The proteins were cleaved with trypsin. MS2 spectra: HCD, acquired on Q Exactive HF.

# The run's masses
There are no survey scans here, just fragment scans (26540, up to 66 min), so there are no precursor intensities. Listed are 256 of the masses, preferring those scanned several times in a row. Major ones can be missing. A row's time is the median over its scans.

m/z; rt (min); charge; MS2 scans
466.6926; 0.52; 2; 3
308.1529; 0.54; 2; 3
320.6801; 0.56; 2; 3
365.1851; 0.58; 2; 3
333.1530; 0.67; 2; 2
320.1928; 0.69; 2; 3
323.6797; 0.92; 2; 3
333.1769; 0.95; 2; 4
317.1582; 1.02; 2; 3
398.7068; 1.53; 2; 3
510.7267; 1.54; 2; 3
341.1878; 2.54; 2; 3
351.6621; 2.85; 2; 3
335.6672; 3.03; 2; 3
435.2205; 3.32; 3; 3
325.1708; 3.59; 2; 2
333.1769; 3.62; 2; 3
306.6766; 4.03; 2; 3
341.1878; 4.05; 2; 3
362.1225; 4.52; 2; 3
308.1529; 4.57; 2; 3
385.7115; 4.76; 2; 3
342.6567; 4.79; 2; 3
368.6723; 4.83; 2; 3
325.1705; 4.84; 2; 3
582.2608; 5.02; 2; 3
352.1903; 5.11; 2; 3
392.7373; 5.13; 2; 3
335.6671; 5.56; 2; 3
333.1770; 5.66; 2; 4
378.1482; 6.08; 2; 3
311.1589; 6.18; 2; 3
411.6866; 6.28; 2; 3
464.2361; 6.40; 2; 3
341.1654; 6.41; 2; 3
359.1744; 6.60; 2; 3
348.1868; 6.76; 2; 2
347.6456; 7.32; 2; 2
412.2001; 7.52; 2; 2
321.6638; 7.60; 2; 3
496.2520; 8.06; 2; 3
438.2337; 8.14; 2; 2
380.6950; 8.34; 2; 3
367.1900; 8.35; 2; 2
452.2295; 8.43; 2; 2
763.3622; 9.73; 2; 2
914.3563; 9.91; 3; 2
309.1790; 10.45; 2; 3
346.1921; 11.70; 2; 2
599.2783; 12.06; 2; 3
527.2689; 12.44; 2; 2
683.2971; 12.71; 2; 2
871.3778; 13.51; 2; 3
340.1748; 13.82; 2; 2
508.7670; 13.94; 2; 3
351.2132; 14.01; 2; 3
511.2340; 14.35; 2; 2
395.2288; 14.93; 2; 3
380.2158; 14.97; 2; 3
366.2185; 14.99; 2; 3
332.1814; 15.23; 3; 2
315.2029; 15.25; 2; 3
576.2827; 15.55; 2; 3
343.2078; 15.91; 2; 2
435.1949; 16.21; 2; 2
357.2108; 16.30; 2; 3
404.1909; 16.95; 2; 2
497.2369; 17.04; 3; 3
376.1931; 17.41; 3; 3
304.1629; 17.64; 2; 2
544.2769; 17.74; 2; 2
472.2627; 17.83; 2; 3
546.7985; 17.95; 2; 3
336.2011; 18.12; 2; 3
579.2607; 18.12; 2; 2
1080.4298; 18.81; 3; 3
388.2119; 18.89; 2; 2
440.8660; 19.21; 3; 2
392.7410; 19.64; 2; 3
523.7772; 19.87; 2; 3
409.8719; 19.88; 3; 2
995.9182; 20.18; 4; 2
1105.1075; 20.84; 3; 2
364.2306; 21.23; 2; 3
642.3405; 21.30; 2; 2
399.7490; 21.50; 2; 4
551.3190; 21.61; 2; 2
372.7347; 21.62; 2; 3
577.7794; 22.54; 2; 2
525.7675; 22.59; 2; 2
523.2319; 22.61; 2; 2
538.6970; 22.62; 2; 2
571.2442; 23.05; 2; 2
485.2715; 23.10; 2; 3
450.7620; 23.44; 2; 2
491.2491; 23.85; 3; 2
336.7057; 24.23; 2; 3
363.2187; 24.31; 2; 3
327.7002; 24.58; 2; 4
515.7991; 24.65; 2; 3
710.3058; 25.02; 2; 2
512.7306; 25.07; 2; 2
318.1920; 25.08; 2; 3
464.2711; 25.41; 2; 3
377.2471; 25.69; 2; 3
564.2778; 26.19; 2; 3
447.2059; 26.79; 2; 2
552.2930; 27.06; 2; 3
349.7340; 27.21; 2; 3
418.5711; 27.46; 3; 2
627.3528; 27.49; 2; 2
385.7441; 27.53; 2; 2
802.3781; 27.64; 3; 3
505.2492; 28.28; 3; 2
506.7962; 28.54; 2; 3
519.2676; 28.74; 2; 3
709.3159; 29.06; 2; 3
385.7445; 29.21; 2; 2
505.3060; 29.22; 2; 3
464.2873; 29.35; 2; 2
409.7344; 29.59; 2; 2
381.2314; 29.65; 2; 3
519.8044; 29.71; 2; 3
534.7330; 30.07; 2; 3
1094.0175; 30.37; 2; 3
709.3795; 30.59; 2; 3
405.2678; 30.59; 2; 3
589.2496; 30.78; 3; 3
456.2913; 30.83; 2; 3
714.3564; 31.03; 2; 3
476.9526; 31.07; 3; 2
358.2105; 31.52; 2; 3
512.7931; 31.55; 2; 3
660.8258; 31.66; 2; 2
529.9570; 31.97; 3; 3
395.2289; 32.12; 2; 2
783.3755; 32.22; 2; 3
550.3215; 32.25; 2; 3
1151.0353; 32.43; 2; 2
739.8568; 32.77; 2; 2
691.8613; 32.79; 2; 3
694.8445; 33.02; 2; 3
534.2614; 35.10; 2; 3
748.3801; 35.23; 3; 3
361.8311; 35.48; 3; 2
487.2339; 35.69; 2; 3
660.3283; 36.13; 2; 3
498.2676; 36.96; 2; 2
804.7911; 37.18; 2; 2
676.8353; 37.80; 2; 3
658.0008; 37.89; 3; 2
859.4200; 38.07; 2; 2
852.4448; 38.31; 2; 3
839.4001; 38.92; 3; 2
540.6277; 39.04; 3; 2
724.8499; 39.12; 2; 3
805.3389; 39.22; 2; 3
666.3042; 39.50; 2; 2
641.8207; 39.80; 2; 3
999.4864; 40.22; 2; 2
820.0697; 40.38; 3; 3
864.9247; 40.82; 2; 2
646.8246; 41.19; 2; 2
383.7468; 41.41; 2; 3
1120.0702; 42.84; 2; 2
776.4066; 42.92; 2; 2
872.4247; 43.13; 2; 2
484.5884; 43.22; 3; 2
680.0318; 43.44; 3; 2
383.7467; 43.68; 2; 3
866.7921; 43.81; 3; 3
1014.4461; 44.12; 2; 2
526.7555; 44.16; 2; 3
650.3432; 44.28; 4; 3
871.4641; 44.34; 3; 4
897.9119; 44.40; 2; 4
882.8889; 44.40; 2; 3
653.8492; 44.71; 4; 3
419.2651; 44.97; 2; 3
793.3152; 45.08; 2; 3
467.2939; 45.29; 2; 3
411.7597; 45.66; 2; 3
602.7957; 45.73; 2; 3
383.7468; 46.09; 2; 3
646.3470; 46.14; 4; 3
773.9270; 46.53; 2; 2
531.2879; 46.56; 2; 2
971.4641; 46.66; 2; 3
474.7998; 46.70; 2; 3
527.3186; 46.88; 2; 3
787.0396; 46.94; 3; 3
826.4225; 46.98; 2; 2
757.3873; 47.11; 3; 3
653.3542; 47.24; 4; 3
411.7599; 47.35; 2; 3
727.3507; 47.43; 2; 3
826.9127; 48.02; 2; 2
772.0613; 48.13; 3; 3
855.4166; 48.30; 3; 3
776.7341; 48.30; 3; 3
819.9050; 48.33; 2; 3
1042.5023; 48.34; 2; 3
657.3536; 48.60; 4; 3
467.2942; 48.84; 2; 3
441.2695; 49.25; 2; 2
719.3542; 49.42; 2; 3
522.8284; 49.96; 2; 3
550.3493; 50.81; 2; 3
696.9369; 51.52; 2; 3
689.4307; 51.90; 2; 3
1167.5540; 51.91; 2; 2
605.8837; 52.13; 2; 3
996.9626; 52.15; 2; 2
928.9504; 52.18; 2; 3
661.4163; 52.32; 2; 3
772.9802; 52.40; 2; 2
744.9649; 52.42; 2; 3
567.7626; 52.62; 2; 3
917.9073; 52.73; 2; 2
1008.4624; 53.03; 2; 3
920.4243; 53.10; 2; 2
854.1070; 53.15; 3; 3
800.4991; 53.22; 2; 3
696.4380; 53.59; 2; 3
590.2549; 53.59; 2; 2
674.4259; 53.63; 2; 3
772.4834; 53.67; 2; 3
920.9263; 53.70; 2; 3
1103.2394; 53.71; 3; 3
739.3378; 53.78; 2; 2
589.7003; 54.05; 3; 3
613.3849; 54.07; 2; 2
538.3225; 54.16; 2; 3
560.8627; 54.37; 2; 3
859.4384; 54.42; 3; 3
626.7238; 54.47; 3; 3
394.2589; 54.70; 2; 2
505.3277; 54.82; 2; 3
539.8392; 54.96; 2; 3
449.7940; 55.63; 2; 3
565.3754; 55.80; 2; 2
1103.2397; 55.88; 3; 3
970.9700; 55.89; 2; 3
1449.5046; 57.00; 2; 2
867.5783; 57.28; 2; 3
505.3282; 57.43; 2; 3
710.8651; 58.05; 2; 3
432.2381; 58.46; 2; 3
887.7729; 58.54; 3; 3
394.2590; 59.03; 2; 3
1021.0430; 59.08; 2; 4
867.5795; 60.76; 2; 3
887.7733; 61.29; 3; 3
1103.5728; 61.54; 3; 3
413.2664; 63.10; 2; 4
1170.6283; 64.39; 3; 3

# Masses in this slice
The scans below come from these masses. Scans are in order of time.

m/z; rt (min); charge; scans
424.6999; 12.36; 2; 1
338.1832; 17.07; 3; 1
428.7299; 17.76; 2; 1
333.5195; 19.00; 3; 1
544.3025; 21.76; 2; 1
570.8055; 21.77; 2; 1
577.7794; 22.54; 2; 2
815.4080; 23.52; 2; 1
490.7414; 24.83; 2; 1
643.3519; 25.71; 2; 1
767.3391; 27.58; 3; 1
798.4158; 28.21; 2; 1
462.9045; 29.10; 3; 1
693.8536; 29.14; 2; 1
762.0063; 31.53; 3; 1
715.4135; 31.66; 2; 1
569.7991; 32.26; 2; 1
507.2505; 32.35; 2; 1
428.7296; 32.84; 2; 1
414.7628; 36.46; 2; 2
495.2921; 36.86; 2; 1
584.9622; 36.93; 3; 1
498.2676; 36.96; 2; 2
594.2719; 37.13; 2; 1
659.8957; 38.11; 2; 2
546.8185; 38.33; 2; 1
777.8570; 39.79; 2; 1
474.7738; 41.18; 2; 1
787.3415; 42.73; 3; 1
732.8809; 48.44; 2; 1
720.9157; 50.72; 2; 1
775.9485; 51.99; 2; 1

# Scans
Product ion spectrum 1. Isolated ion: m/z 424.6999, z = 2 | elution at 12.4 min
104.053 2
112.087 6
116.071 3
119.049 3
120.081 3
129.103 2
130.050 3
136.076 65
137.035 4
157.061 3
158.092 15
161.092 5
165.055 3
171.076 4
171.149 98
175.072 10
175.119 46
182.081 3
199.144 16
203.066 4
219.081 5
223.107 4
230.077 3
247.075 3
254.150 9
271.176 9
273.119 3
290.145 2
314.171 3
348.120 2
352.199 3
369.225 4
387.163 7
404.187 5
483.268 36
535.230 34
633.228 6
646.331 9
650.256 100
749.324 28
Ions assigned: y1 +R (175.12) | y2 +D (290.15) | y3 +N (404.19) | y4 +M (535.23) | y5 +D (650.26) | y6 +V (749.32) | b2 +VV (199.14) | b3 +D (314.17) | y1-NH3 (158.09) | y2-NH3 (273.12) | y3-NH3 (387.16) | y5-NH3 (633.23) | a2 (171.15) | int. DM-CO (219.08) | int. ND (230.08) | int. DM (247.08) | Imm-M (104.05) | Imm-R-NH3 (112.09)
Proposed sequence: VVDMNDR - 0.99

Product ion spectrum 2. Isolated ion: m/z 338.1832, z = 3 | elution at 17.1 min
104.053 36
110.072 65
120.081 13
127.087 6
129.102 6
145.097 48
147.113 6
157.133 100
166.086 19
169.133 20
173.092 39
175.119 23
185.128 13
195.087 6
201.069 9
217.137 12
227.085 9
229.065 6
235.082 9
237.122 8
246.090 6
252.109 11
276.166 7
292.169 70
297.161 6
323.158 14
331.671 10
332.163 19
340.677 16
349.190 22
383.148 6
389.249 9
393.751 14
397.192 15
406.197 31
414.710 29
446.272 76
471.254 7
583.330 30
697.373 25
Ions assigned: y1 +R (175.12) | y2 +T (276.17) | y3 +L (389.25) | y4 +G (446.27) | y5 +H (583.33) | y5 2+ (292.17) | y6 +N (697.37) | y6 2+ (349.19) | y7 2+ +M (414.71) | y8 2+ +L (471.25) | b2 +AL (185.13) | y6-NH3 2+ (340.68) | y7-NH3 2+ (406.20) | a2 (157.13) | int. HG (195.09) | int. MN (246.09) | int. NH (252.11) | int. MNH (383.15) | Imm-M (104.05) | Imm-H (110.07)
Proposed sequence: ALMNHGLTR - 0.99

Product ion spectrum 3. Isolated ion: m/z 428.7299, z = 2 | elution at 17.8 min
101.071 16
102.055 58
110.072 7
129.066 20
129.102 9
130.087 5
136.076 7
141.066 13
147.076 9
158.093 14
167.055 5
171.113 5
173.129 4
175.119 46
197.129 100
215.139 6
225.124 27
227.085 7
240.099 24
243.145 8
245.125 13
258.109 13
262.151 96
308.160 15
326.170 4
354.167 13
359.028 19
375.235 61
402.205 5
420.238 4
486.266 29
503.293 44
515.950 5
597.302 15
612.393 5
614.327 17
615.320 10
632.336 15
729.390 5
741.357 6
Ions assigned: y1 +R (175.12) | y3 +SI (375.24) | y4 +Q (503.29) | y5 +E (632.34) | b2 +(pyro)-QL (225.12) | b3 +E (354.17) | y1-NH3 (158.09) | y4-NH3 (486.27) | y4-H2O 2+ (243.15) | y5-H2O (614.33) | y5-NH3 2+ (308.16) | a2 (197.13) | a3 (326.17) | int. EQ-H2O (240.10) | int. EQ (258.11) | Imm-Q (101.07) | Imm-E (102.06)
Proposed sequence: (pyro)-QLEQSIR - 0.35 or (pyro)-QLEQSLR - 0.35
The sequence fits with Ile and with Leu.

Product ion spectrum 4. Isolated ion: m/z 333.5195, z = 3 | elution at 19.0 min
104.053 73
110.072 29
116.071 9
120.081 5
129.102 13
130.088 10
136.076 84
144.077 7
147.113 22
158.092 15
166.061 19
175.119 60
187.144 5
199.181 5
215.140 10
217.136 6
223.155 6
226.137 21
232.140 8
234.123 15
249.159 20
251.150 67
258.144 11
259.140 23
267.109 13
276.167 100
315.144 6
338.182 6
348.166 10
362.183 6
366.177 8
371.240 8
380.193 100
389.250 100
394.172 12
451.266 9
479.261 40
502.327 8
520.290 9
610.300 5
Ions assigned: y1 +R (175.12) | y2 +T (276.17) | y3 +I (389.25) | y4 +M (520.29) | b2 +IH (251.15) | b3 +E (380.19) | b4 +V (479.26) | b5 +M (610.30) | y1-NH3 (158.09) | y2-NH3 (259.14) | y3-H2O (371.24) | b3-H2O (362.18) | a2 (223.16) | a4 (451.27) | int. IT-CO (187.14) | int. IT (215.14) | int. HE (267.11) | int. HEV-H2O (348.17) | int. HEV (366.18) | Imm-M (104.05) | Imm-H (110.07)
Proposed sequence: IHEVMITR - 0.99

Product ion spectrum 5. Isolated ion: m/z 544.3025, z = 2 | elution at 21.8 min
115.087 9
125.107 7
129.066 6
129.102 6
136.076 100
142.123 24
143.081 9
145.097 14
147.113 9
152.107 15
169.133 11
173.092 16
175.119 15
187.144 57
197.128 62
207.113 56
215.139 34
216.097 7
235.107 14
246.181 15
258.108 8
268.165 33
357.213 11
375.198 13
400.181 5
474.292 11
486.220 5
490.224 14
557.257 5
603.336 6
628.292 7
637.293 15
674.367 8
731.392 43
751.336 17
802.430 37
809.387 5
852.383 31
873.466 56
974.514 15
Ions assigned: y1 +K (147.11) | y2 +V (246.18) | y4 +VE (474.29) | y5 +E (603.34) | y6 +A (674.37) | y7 +G (731.39) | y8 +A (802.43) | y9 +A (873.47) | y10 +T (974.51) | b2 +LT (215.14) | b4 +AA (357.21) | y1-H2O (129.10) | b2-H2O (197.13) | b3-H2O (268.17) | a2 (187.14) | int. AA-CO (115.09) | int. AG (129.07) | int. AA (143.08) | int. TA-CO (145.10) | int. TA (173.09) | int. GAE (258.11)
Proposed sequence: LTAAGAEVEVK - 0.99

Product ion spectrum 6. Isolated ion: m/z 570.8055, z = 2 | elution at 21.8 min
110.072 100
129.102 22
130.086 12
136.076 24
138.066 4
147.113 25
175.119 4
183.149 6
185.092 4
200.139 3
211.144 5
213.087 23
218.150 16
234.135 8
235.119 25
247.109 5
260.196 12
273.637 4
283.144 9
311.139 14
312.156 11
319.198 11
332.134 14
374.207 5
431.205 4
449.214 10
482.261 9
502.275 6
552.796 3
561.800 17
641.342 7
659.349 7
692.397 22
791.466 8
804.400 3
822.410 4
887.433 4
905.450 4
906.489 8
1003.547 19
Ions assigned: y1 +K (147.11) | y2 +A (218.15) | y3 +T (319.20) | y4 +Y (482.26) | y6 +PI (692.40) | y7 +V (791.47) | y8 +D (906.49) | y9 +P (1003.55) | y9 2+ (502.28) | b2 +HP (235.12) | b4 +DV (449.21) | b5 2+ +P (273.64) | b6 +I (659.35) | b7 +Y (822.41) | y1-H2O (129.10) | y1-NH3 (130.09) | y2-H2O (200.14) | b3-H2O (332.13) | b4-H2O (431.21) | b6-H2O (641.34) | b7-H2O (804.40) | b8-H2O (905.45) | p-H2O 2+ (561.80) | int. PI-CO (183.15) | int. PD-CO (185.09) | int. PI (211.14) | int. PD (213.09) | int. PDV (312.16) | int. PIY (374.21) | Imm-H (110.07) | Imm-Y (136.08)
Proposed sequence: HPDVPIYTAK - 0.99

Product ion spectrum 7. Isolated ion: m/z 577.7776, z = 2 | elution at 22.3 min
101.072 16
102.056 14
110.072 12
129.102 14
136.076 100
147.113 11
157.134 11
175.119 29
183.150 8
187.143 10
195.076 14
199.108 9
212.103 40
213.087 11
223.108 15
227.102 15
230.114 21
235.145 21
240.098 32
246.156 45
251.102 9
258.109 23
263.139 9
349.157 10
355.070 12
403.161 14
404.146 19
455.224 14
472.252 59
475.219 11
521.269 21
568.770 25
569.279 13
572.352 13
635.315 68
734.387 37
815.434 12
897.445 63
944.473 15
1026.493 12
Ions assigned: y1 +R (175.12) | y2 +A (246.16) | y4 +PE (472.25) | y5 +Y (635.32) | y6 +V (734.39) | y7 +Y (897.45) | y8 +E (1026.49) | b2 +QE (258.11) | y4-NH3 (455.22) | b2-H2O (240.10) | b3-H2O (403.16) | b3-NH3 (404.15) | a1 (101.07) | a2 (230.11) | p-H2O 2+ (568.77) | int. PE-CO (199.11) | int. PE (227.10) | int. YV-CO (235.15) | int. YV (263.14) | Imm-E (102.06) | Imm-Y (136.08)
Proposed sequence: QEYVYPEAR - 0.99

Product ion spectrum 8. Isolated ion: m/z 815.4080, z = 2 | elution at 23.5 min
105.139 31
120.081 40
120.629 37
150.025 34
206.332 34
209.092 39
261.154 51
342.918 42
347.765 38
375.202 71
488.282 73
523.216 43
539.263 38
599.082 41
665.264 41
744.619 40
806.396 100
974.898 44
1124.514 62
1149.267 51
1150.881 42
Ions assigned: y2 +NK (261.15) | y3 +N (375.20) | y4 +I (488.28) | b7 (806.40) | Imm-F (120.08)
Proposed sequence: MSFGNRLGFEINNK picked at isotope +3 - 0.50

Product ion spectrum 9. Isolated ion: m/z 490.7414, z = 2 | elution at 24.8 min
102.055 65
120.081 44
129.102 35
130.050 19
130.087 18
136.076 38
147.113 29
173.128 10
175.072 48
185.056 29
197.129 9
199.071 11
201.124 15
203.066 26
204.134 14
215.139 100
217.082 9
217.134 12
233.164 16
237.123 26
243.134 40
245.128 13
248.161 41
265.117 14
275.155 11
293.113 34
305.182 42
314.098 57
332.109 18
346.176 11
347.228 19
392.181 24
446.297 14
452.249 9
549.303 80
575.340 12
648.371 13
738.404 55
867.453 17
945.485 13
Ions assigned: y1 +K (147.11) | y2 +G (204.13) | y3 +T (305.18) | y4 +F (452.25) | y5 +P (549.30) | y5 2+ (275.16) | y6 +V (648.37) | b2 +DS (203.07) | b3 +E (332.11) | y1-H2O (129.10) | y1-NH3 (130.09) | b2-H2O (185.06) | b3-H2O (314.10) | a2 (175.07) | int. PFT (346.18) | Imm-E (102.06) | Imm-F (120.08)
Proposed sequence: DSEVPFTGK picked at isotope +1 - 0.99

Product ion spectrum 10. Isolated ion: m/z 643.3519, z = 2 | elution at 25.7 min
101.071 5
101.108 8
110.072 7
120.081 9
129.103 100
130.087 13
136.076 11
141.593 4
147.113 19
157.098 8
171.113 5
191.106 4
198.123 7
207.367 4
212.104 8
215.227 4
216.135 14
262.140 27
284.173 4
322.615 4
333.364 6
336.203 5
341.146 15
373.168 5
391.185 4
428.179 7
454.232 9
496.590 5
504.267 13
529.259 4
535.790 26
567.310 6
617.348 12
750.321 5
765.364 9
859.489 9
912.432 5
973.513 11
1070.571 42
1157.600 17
Ions assigned: y1 +K (147.11) | y2 +D (262.14) | y3 +E (391.19) | y4 +L (504.27) | y5 +L (617.35) | y7 +EI (859.49) | y8 +N (973.51) | y9 +P (1070.57) | y9 2+ (535.79) | y10 +S (1157.60) | b2 +KS (216.14) | y1-H2O (129.10) | y1-NH3 (130.09) | y3-H2O (373.17) | b2-H2O (198.12) | a1 (101.11) | int. PN (212.10) | int. PNE (341.15) | int. SPNE (428.18) | int. PNEI (454.23) | int. PNEIL (567.31)
Proposed sequence: KSPNEILLEDK - 0.99

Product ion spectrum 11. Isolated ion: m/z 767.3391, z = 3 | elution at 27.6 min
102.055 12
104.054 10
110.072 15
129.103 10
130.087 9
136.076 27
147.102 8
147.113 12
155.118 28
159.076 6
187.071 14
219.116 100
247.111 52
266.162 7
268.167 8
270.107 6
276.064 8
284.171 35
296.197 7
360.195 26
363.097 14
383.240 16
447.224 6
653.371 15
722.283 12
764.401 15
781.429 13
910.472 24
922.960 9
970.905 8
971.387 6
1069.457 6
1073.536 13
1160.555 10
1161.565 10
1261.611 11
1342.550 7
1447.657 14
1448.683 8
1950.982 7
Ions assigned: y1 +K (147.11) | y2 +H (284.17) | y3 +V (383.24) | y6 +GNV (653.37) | y7 +Q (781.43) | y8 +E (910.47) | y9 +Y (1073.54) | y10 +S (1160.56) | y11 +T (1261.61) | y17 2+ (970.91) | b2 +M(ox)V (247.11) | b3 +I (360.20) | b4 +S (447.22) | b6 +C(cam)D (722.28) | y1-H2O (129.10) | y1-NH3 (130.09) | y2-H2O (266.16) | y7-NH3 (764.40) | b3-CH4SO (296.20) | a2 (219.12) | int. GE-CO (159.08) | int. GE (187.07) | int. C(cam)D (276.06) | int. SC(cam)D (363.10) | Imm-E (102.06) | Imm-M (104.05) | Imm-H (110.07) | Imm-Y (136.08) | y10 iso1 (1161.57)
Proposed sequence: M(ox)VISC(cam)DMGETSYEQGNVVHK - 0.99

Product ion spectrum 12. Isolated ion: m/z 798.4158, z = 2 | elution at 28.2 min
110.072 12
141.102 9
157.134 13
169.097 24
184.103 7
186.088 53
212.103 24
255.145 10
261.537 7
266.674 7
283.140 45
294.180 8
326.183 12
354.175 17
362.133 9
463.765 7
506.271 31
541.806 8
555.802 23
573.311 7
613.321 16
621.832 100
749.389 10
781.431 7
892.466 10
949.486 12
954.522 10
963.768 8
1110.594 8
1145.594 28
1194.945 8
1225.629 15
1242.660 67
Ions assigned: y9 (892.47) | y10 +G (949.49) | y12 +PV (1145.59) | y12 2+ (573.31) | y13 +P (1242.66) | y13 2+ (621.83) | b2 +AN (186.09) | b3 +P (283.14) | b4 +A (354.18) | y13-NH3 (1225.63) | y13-NH3 2+ (613.32) | a3 (255.15) | a4 (326.18) | int. PA-CO (141.10) | int. PA (169.10) | int. NP (212.10) | int. PPV (294.18) | Imm-H (110.07)
Proposed sequence: ANPAPPVGPALGQHGVN - 0.90

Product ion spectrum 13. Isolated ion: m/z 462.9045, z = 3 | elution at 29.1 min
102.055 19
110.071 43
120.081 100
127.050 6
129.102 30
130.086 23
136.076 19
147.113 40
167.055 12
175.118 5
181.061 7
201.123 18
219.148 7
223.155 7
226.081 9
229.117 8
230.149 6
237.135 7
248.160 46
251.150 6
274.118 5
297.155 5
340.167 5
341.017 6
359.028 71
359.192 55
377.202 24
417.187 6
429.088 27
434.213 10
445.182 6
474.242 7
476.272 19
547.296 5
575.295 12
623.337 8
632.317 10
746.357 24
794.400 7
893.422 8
Ions assigned: y1 +K (147.11) | y2 +T (248.16) | y3 +E (377.20) | y4 +V (476.27) | y5 +F (623.34) | y7 +GN (794.40) | b5 2+ (297.16) | y1-H2O (129.10) | y1-NH3 (130.09) | y2-H2O (230.15) | y3-H2O (359.19) | b2-H2O (226.08) | b5-H2O (575.30) | b6-H2O (632.32) | b7-H2O (746.36) | b8-H2O (893.42) | a1 (102.06) | int. VE-CO (201.12) | int. HI-CO (223.16) | int. VE (229.12) | int. VH (237.14) | int. HI (251.15) | Imm-H (110.07) | Imm-F (120.08)
Proposed sequence: ENVHIGNFVETK - 0.99

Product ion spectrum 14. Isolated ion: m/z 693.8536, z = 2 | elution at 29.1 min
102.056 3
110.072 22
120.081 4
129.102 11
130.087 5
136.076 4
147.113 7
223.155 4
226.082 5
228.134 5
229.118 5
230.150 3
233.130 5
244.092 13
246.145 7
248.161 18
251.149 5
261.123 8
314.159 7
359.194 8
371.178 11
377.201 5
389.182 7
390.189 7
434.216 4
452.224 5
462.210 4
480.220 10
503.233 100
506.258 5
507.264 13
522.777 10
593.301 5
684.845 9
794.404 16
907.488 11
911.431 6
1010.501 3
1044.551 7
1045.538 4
The same neutral mass as scan 13, at another charge and at about the same time. The peaks in common include that scan's y1, y2, y3 and y7.
Ions assigned: y1 +K (147.11) | y2 +T (248.16) | y3 +E (377.20) | y7 (794.40) | y8 +I (907.49) | y9 +H (1044.55) | y9 2+ (522.78) | b2 +EN (244.09) | b4 +VH (480.22) | b5 +I (593.30) | b8 +GNF (911.43) | b9 +V (1010.50) | y1-H2O (129.10) | y1-NH3 (130.09) | y2-H2O (230.15) | y3-H2O (359.19) | b2-H2O (226.08) | b4-H2O (462.21) | a1 (102.06) | a4 (452.22) | p-H2O 2+ (684.85) | int. HI-CO (223.16) | int. VE (229.12) | int. HI (251.15) | Imm-H (110.07) | Imm-F (120.08)
Proposed sequence: ENVHIGNFVETK - 0.99

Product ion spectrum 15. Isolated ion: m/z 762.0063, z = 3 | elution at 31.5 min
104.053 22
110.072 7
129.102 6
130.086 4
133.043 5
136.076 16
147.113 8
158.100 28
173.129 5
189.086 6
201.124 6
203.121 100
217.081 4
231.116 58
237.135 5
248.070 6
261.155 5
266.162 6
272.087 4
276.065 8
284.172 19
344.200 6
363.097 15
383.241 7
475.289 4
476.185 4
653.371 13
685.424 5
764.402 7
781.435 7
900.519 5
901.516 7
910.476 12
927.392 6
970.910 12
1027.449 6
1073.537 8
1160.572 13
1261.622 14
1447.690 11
Compared with scan 11, this peptide measures about 16.00 Da lighter. The peaks in common include scan 11's y3, y6, y7, y8, y9, y10, y11 and y17 2+. Moved by the same mass: that scan's b2 to 231.12, b3 to 344.20.
Ions assigned: y1 +K (147.11) | y2 +H (284.17) | y3 +V (383.24) | y6 +GNV (653.37) | y7 +Q (781.44) | y8 +E (910.48) | y9 +Y (1073.54) | y10 +S (1160.57) | y11 +T (1261.62) | y13 +GE (1447.69) | y16 2+ +C(cam)DM (927.39) | y17 2+ +S (970.91) | y18 2+ +I (1027.45) | b2 +MV (231.12) | b3 +I (344.20) | y1-H2O (129.10) | y1-NH3 (130.09) | y2-H2O (266.16) | y7-NH3 (764.40) | a2 (203.12) | int. IS-CO (173.13) | int. TS (189.09) | int. IS (201.12) | int. VH (237.14) | int. SC(cam) (248.07) | int. C(cam)D (276.07) | int. SC(cam)D (363.10) | int. ISC(cam)D (476.19) | Imm-M (104.05) | Imm-H (110.07) | Imm-C(cam) (133.04) | Imm-Y (136.08)
Proposed sequence: MVISC(cam)DMGETSYEQGNVVHK - 0.99

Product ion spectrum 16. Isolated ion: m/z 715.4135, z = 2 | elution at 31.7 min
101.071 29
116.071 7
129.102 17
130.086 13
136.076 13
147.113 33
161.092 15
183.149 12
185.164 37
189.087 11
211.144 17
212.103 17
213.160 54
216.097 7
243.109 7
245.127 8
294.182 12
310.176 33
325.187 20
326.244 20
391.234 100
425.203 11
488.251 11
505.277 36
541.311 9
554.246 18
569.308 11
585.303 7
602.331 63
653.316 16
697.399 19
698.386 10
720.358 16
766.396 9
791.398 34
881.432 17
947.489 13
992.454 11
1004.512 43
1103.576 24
Ions assigned: y8 (720.36) | y9 +A (791.40) | y11 +GV (947.49) | y12 +G (1004.51) | y13 +V (1103.58) | b2 +VL (213.16) | b3 +I (326.24) | a2 (185.16) | int. GAS (216.10)
Proposed sequence: VLIVGGVAGGASTATR picked at isotope +1 - 0.90

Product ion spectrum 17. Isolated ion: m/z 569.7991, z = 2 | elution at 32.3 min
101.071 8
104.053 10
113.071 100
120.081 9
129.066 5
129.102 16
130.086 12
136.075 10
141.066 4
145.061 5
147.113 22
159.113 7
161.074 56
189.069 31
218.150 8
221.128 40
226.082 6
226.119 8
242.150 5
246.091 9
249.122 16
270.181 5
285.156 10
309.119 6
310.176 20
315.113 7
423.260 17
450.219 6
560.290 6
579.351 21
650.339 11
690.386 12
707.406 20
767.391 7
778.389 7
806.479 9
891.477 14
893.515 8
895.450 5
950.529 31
Ions assigned: y1 +K (147.11) | y2 +Y (310.18) | y3 +L (423.26) | y5 +GV (579.35) | y6 +Q (707.41) | y7 +V (806.48) | y8 +S (893.52) | y9 +G (950.53) | b2 +GM (189.07) | b3 +G (246.09) | y1-H2O (129.10) | y1-NH3 (130.09) | y6-NH3 (690.39) | b4-H2O (315.11) | a2 (161.07) | int. GS (145.06) | int. GVL (270.18) | int. VQG (285.16) | Imm-Q (101.07) | Imm-M (104.05) | Imm-Y (136.08)
Proposed sequence: GMGSVQGVLYK - 0.99
Probable second peptide in the scan: TFLQTVSSEK, 2+, precursor 570.30. Ions: b2 (249.12) | y4 (450.22) | y6 (650.34) | y7 (778.39) | y8 (891.48)

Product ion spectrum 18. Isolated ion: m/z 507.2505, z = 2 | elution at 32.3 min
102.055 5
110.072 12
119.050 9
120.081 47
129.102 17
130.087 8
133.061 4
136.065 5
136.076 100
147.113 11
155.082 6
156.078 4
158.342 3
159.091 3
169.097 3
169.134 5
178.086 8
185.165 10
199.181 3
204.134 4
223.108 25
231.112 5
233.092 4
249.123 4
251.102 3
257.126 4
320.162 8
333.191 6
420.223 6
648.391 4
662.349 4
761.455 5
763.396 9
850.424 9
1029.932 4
Ions assigned: y1 +K (147.11) | y2 +W (333.19) | y3 +S (420.22) | y5 +EL (662.35) | y6 +T (763.40) | y7 +S (850.42) | b2 +YS (251.10) | y1-H2O (129.10) | y1-NH3 (130.09) | b2-H2O (233.09) | a2 (223.11) | Imm-E (102.06) | Imm-Y (136.08) | Imm-W (159.09)
Proposed sequence: YSTELSWK - 0.99

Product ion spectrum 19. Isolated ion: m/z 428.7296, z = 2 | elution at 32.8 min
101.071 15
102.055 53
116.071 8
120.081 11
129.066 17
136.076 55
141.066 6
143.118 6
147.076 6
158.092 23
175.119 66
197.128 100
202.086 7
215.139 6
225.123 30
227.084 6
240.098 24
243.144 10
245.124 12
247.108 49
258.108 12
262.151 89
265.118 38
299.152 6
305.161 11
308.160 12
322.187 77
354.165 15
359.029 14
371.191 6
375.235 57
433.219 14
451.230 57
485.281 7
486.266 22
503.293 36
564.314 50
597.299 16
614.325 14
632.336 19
Ions assigned: y1 +R (175.12) | y3 +SI (375.24) | y4 +Q (503.29) | y5 +E (632.34) | b2 +(pyro)-QL (225.12) | b3 +E (354.17) | y1-NH3 (158.09) | y4-H2O (485.28) | y4-NH3 (486.27) | y4-H2O 2+ (243.14) | y5-H2O (614.33) | y5-NH3 2+ (308.16) | a2 (197.13) | int. LEQ (371.19) | Imm-Q (101.07) | Imm-E (102.06)
Proposed sequence: (pyro)-QLEQSIR - 0.40 or (pyro)-QLEQSLR - 0.40
The sequence fits with Ile and with Leu.

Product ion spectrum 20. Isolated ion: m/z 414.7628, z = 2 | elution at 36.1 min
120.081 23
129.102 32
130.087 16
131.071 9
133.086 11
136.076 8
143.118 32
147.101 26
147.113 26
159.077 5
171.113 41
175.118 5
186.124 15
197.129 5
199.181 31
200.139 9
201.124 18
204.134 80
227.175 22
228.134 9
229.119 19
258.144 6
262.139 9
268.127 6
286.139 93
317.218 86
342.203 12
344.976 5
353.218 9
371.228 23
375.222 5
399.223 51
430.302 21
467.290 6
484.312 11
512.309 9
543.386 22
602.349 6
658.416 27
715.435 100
Ions assigned: y1 +K (147.11) | y2 +G (204.13) | y3 +L (317.22) | y4 +I (430.30) | y5 +L (543.39) | y6 +D (658.42) | y7 +G (715.44) | b2 +LG (171.11) | b3 +D (286.14) | b4 +L (399.22) | b5 +I (512.31) | y1-H2O (129.10) | y1-NH3 (130.09) | y2-H2O (186.12) | b3-H2O (268.13) | a2 (143.12) | a3 (258.14) | a4 (371.23) | a5 (484.31) | int. LI-CO (199.18) | int. DL-CO (201.12) | int. LI (227.18) | int. DL (229.12) | int. DLI (342.20)
Proposed sequence: LGDLILGK - 0.99

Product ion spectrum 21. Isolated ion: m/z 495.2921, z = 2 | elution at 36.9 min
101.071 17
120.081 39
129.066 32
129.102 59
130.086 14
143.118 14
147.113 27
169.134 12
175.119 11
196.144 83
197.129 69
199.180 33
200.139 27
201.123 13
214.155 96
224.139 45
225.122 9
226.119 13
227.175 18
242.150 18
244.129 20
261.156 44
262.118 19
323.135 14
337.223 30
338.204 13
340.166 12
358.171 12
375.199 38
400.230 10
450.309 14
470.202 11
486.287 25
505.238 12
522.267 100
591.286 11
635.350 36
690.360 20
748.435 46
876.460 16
Ions assigned: y1 +K (147.11) | y2 +N (261.16) | y3 +N (375.20) | y4 +F (522.27) | y5 +I (635.35) | y6 +L (748.44) | b2 +QI (242.15) | y1-H2O (129.10) | y1-NH3 (130.09) | y2-NH3 (244.13) | y3-NH3 (358.17) | y4-NH3 (505.24) | b2-H2O (224.14) | b2-NH3 (225.12) | b3-H2O (337.22) | b3-NH3 (338.20) | b4-H2O (450.31) | a1 (101.07) | a2 (214.16) | p-H2O 2+ (486.29) | int. IL-CO (199.18) | int. IL (227.18) | int. FN (262.12) | Imm-F (120.08)
Proposed sequence: QILIFNNK - 0.99

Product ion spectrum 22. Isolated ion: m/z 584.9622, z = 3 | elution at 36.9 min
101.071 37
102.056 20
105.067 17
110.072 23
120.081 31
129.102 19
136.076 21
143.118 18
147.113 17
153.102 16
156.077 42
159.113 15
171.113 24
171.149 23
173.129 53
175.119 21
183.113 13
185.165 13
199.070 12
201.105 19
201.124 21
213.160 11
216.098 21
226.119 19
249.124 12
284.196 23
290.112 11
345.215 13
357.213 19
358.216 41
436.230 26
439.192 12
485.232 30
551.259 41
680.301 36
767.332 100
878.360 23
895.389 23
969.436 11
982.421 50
Ions assigned: y1 +R (175.12) | y3 +NF (436.23) | y4 +D (551.26) | y5 +E (680.30) | y6 +S (767.33) | y7 +Q (895.39) | y8 +S (982.42) | b2 +IG (171.11) | b3 +I (284.20) | y7-NH3 (878.36) | y7-H2O 2+ (439.19) | b2-H2O (153.10) | a2 (143.12) | int. VT-CO (173.13) | int. VT-H2O (183.11) | int. IV-CO (185.17) | int. VT (201.12) | int. IV (213.16) | int. SQ (216.10) | Imm-Q (101.07) | Imm-E (102.06) | Imm-F (120.08)
Proposed sequence: IGIVTTSVSQSEDNFR - 0.99

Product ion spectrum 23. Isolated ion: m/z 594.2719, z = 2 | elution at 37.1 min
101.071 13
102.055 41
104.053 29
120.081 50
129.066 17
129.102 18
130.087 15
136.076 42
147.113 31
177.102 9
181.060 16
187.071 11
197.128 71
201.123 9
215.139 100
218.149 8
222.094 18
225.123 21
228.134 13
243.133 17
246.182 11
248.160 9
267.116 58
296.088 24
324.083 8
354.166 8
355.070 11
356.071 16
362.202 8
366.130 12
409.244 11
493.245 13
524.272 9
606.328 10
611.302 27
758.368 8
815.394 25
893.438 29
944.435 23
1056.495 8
Ions assigned: y1 +K (147.11) | y2 +A (218.15) | y8 (893.44) | y9 +Y (1056.50) | y1-H2O (129.10) | y1-NH3 (130.09) | y2-NH3 (201.12) | a2 (267.12) | Imm-E (102.06) | Imm-M (104.05) | Imm-F (120.08) | Imm-Y (136.08)
Proposed sequence: MYGFDNIEAK - 0.90
Probable second peptide in the scan: EIEGFSDYVK, 2+, precursor 593.78. Ions: b2 (243.13) | y2 (246.18) | y3 (409.24) | y4 (524.27) | y5 (611.30) | y6 (758.37) | y7 (815.39) | y8 (944.44)

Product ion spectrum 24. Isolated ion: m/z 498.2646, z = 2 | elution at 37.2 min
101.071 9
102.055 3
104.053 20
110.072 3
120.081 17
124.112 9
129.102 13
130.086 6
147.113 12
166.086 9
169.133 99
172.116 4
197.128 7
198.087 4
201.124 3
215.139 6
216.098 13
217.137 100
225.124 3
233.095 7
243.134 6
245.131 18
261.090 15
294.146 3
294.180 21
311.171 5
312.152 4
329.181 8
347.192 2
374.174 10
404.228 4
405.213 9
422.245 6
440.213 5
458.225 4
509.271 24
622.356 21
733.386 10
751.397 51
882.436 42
Ions assigned: y1 +K (147.11) | y2 +F (294.18) | y4 +SQ (509.27) | y5 +L (622.36) | y6 +E (751.40) | y7 +M (882.44) | b2 +IM (245.13) | b3 +E (374.17) | y1-H2O (129.10) | y1-NH3 (130.09) | y3-H2O (404.23) | y3-NH3 (405.21) | y6-H2O (733.39) | a2 (217.14) | int. SQ-H2O (198.09) | int. LS (201.12) | int. EL-CO (215.14) | int. SQ (216.10) | int. EL-H2O (225.12) | int. ME-CO (233.10) | int. EL (243.13) | int. ME (261.09) | int. LSQ-H2O (311.17) | int. LSQ (329.18) | int. ELSQ (458.23) | Imm-Q (101.07) | Imm-E (102.06) | Imm-M (104.05) | Imm-F (120.08)
Proposed sequence: IMELSQFK - 0.99

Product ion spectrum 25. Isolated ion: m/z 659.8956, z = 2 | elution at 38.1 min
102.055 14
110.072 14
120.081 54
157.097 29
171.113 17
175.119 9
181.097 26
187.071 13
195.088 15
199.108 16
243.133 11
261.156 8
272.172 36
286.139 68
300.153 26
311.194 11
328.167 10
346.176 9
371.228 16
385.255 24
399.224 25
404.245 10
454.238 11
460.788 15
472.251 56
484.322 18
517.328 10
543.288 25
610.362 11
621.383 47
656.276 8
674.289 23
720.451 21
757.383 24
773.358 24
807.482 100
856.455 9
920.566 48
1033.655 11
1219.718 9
Ions assigned: y1 +R (175.12) | y2 +P (272.17) | y3 +I (385.26) | y4 +V (484.32) | y5 +H (621.38) | y6 +V (720.45) | y7 +S (807.48) | y7 2+ (404.25) | y8 +I (920.57) | y8 2+ (460.79) | y9 +L (1033.66) | y9 2+ (517.33) | y11 +GE (1219.72) | y11 2+ (610.36) | b2 +VG (157.10) | b3 +E (286.14) | b4 +L (399.22) | a4 (371.23) | int. GE (187.07) | int. EL (243.13) | int. GEL (300.15) | Imm-E (102.06) | Imm-H (110.07)
Proposed sequence: VGELISVHVIPR - 0.99

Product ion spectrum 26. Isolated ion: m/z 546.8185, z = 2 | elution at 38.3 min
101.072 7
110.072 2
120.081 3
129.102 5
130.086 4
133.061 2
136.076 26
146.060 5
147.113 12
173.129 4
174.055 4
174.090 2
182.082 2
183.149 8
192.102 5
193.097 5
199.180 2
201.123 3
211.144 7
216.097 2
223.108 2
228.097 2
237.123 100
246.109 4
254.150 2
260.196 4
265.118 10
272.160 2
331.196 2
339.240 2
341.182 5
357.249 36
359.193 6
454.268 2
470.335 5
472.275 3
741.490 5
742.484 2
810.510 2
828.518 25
Ions assigned: y1 +K (147.11) | y2 +I (260.20) | y3 +P (357.25) | y4 +L (470.34) | y7 +GTL (741.49) | y8 +S (828.52) | b2 +TY (265.12) | y1-H2O (129.10) | y1-NH3 (130.09) | y3-H2O (339.24) | y8-H2O (810.51) | a2 (237.12) | int. LP-CO (183.15) | int. LP (211.14) | int. SGT-H2O (228.10) | int. SGT (246.11) | int. GTL-H2O (254.15) | int. GTL (272.16) | int. SGTL (359.19) | Imm-Y (136.08)
Proposed sequence: TYSGTLLPIK - 0.99

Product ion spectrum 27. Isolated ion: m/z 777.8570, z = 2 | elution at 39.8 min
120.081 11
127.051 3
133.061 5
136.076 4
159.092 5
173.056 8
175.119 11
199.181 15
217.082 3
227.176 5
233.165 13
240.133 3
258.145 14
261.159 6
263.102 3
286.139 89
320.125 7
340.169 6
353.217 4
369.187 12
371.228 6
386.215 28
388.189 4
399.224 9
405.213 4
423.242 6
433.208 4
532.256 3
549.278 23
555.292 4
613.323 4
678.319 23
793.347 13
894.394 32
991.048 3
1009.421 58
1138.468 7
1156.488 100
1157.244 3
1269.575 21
Ions assigned: y1 +R (175.12) | y3 +PN (386.22) | y4 +Y (549.28) | y5 +E (678.32) | y6 +D (793.35) | y7 +T (894.39) | y8 +D (1009.42) | y9 +F (1156.49) | y10 +I (1269.58) | b2 +GD (173.06) | b3 +I (286.14) | b4 +I (399.22) | y3-NH3 (369.19) | y4-NH3 (532.26) | a3 (258.15) | a4 (371.23) | int. II-CO (199.18) | int. DT (217.08) | int. II (227.18) | int. IF-CO (233.17) | int. IF (261.16) | int. FD (263.10) | Imm-F (120.08) | Imm-Y (136.08)
Proposed sequence: GDIIFDTDEYPNR - 0.99

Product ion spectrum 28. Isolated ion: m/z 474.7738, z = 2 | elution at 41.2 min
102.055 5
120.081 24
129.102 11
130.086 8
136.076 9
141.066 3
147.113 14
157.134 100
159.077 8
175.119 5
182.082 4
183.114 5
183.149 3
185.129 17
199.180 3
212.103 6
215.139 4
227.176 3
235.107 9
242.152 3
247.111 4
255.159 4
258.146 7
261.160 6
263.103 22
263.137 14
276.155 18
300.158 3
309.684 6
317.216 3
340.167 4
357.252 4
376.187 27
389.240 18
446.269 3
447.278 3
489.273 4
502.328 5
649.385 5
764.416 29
Ions assigned: y1 +K (147.11) | y2 +E (276.16) | y3 +I (389.24) | y4 +I (502.33) | y5 +F (649.39) | y6 +D (764.42) | b2 +AI (185.13) | b3 +D (300.16) | y1-H2O (129.10) | y1-NH3 (130.09) | y2-H2O (258.15) | a2 (157.13) | int. II-CO (199.18) | int. II (227.18) | int. DF-CO (235.11) | int. FI (261.16) | int. DF (263.10) | int. IDF (376.19) | int. IDFI (489.27) | Imm-E (102.06) | Imm-F (120.08)
Proposed sequence: AIDFIIEK - 0.99

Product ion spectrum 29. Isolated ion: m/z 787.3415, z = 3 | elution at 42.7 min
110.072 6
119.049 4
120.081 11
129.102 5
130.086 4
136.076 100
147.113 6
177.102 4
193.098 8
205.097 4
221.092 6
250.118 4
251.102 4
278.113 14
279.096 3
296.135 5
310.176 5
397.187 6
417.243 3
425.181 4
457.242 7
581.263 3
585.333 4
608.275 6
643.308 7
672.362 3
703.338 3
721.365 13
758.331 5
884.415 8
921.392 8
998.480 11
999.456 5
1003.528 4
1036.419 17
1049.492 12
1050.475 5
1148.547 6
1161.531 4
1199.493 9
Ions assigned: y1 +K (147.11) | y2 +Y (310.18) | y3 +F (457.24) | y5 +AD (643.31) | y6 +D (758.33) | y7 +Y (921.39) | y8 +D (1036.42) | y9 +Y (1199.49) | b3 +GTH (296.14) | b6 +PSQ (608.28) | b7 +L (721.37) | b8 +Y (884.42) | b9 +N (998.48) | b10 +Y (1161.53) | b10 2+ (581.26) | y1-H2O (129.10) | y1-NH3 (130.09) | b7-H2O (703.34) | int. YN-CO (250.12) | int. YD-CO (251.10) | int. YN (278.11) | int. YD (279.10) | Imm-H (110.07) | Imm-F (120.08) | Imm-Y (136.08)
Proposed sequence: GTHPSQLYNYYDYDADFYK - 0.99

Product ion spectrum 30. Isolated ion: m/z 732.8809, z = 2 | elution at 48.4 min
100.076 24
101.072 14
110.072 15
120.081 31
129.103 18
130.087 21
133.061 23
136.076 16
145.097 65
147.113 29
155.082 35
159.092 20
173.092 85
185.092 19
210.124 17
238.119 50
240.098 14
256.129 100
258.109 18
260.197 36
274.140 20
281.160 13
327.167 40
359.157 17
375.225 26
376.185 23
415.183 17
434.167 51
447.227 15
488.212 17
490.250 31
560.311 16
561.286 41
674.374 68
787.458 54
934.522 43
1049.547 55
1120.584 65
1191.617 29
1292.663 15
Ions assigned: y1 +K (147.11) | y2 +L (260.20) | y3 +D (375.23) | y4 +D (490.25) | y5 +A (561.29) | y6 +I (674.37) | y7 +I (787.46) | y8 +F (934.52) | y9 +D (1049.55) | y10 +A (1120.58) | y11 +A (1191.62) | y12 +T (1292.66) | b2 +AT (173.09) | b3 +T (274.14) | y1-H2O (129.10) | y1-NH3 (130.09) | b2-H2O (155.08) | b3-H2O (256.13) | b4-H2O (327.17) | a2 (145.10) | int. AAD (258.11) | int. TAAD (359.16) | int. DFI (376.19) | int. IADD (415.18) | int. ADFI (447.23) | Imm-F (120.08)
Proposed sequence: ATTAADFIIADDLK - 0.99

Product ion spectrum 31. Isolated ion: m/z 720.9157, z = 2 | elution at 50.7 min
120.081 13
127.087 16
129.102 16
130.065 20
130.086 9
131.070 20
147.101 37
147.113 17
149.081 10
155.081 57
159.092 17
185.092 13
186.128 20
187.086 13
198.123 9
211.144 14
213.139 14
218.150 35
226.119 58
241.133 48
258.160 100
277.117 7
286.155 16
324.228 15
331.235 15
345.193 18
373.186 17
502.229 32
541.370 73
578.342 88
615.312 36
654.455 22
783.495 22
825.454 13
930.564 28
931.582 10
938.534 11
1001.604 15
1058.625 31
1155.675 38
Ions assigned: y1 +K (147.11) | y2 +A (218.15) | y3 +I (331.24) | y5 +PL (541.37) | y6 +I (654.46) | y7 +E (783.50) | y8 +F (930.56) | y9 +A (1001.60) | y10 +G (1058.63) | y11 +P (1155.68) | y11 2+ (578.34) | b2 +WV (286.16) | y1-H2O (129.10) | y1-NH3 (130.09) | a2 (258.16) | int. PG-CO (127.09) | int. PG (155.08) | int. IP (211.14) | int. PGA (226.12) | int. FE (277.12) | int. IPL (324.23) | int. PGAF (373.19) | int. PGAFE (502.23) | int. PGAFEI (615.31) | Imm-F (120.08) | Imm-W (159.09)
Proposed sequence: WVPGAFEIPLIAK - 0.99

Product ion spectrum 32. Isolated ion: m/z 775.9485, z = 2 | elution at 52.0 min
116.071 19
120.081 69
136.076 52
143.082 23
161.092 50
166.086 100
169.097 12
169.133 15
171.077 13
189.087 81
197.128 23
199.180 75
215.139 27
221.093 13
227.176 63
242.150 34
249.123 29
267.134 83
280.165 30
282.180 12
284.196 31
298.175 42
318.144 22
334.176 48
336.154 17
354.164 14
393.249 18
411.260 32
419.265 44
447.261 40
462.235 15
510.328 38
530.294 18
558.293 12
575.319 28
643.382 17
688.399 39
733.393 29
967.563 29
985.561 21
Ions assigned: y1 +F (166.09) | y2 +T (267.13) | y3 +S (354.16) | b2 +IL (227.18) | b3 +G (284.20) | b4 +Y (447.26) | b6 +LQ (688.40) | b9 +PVT (985.56) | y2-H2O (249.12) | y3-H2O (336.15) | b9-H2O (967.56) | a2 (199.18) | a4 (419.27) | int. ST-CO (161.09) | int. PV-CO (169.13) | int. ST-H2O (171.08) | int. ST (189.09) | int. PV (197.13) | int. TL (215.14) | int. GY (221.09) | int. LQ (242.15) | int. PVT-H2O (280.17) | int. PVT (298.18) | int. LGY (334.18) | int. PVTL (411.26) | int. GYLQ (462.24) | int. PVTLV (510.33) | Imm-F (120.08) | Imm-Y (136.08)
Proposed sequence: ILGYLQPVTLVSTF - 0.98

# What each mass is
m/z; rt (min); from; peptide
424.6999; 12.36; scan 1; VVDMNDR
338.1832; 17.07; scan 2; ALMNHGLTR
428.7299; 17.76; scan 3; (pyro)-QLEQSIR (only a guess)
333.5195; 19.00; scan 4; IHEVMITR
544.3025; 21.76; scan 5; LTAAGAEVEVK
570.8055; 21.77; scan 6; HPDVPIYTAK
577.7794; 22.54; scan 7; QEYVYPEAR
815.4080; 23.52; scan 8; MSFGNRLGFEINNK picked at isotope +3 (only a guess)
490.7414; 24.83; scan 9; DSEVPFTGK picked at isotope +1
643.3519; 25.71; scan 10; KSPNEILLEDK
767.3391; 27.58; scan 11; M(ox)VISC(cam)DMGETSYEQGNVVHK
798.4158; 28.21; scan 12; ANPAPPVGPALGQHGVN
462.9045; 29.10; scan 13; ENVHIGNFVETK
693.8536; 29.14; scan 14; ENVHIGNFVETK
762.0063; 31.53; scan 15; MVISC(cam)DMGETSYEQGNVVHK
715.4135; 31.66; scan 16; VLIVGGVAGGASTATR picked at isotope +1
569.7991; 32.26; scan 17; GMGSVQGVLYK
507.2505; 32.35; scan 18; YSTELSWK
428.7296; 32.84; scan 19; (pyro)-QLEQSIR (only a guess)
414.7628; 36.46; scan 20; LGDLILGK
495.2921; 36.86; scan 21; QILIFNNK
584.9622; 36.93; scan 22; IGIVTTSVSQSEDNFR
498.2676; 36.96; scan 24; IMELSQFK
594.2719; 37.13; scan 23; MYGFDNIEAK
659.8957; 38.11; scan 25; VGELISVHVIPR
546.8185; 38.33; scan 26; TYSGTLLPIK
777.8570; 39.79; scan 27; GDIIFDTDEYPNR
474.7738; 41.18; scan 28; AIDFIIEK
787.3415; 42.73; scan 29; GTHPSQLYNYYDYDADFYK
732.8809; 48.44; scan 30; ATTAADFIIADDLK
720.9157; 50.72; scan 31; WVPGAFEIPLIAK
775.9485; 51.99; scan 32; ILGYLQPVTLVSTF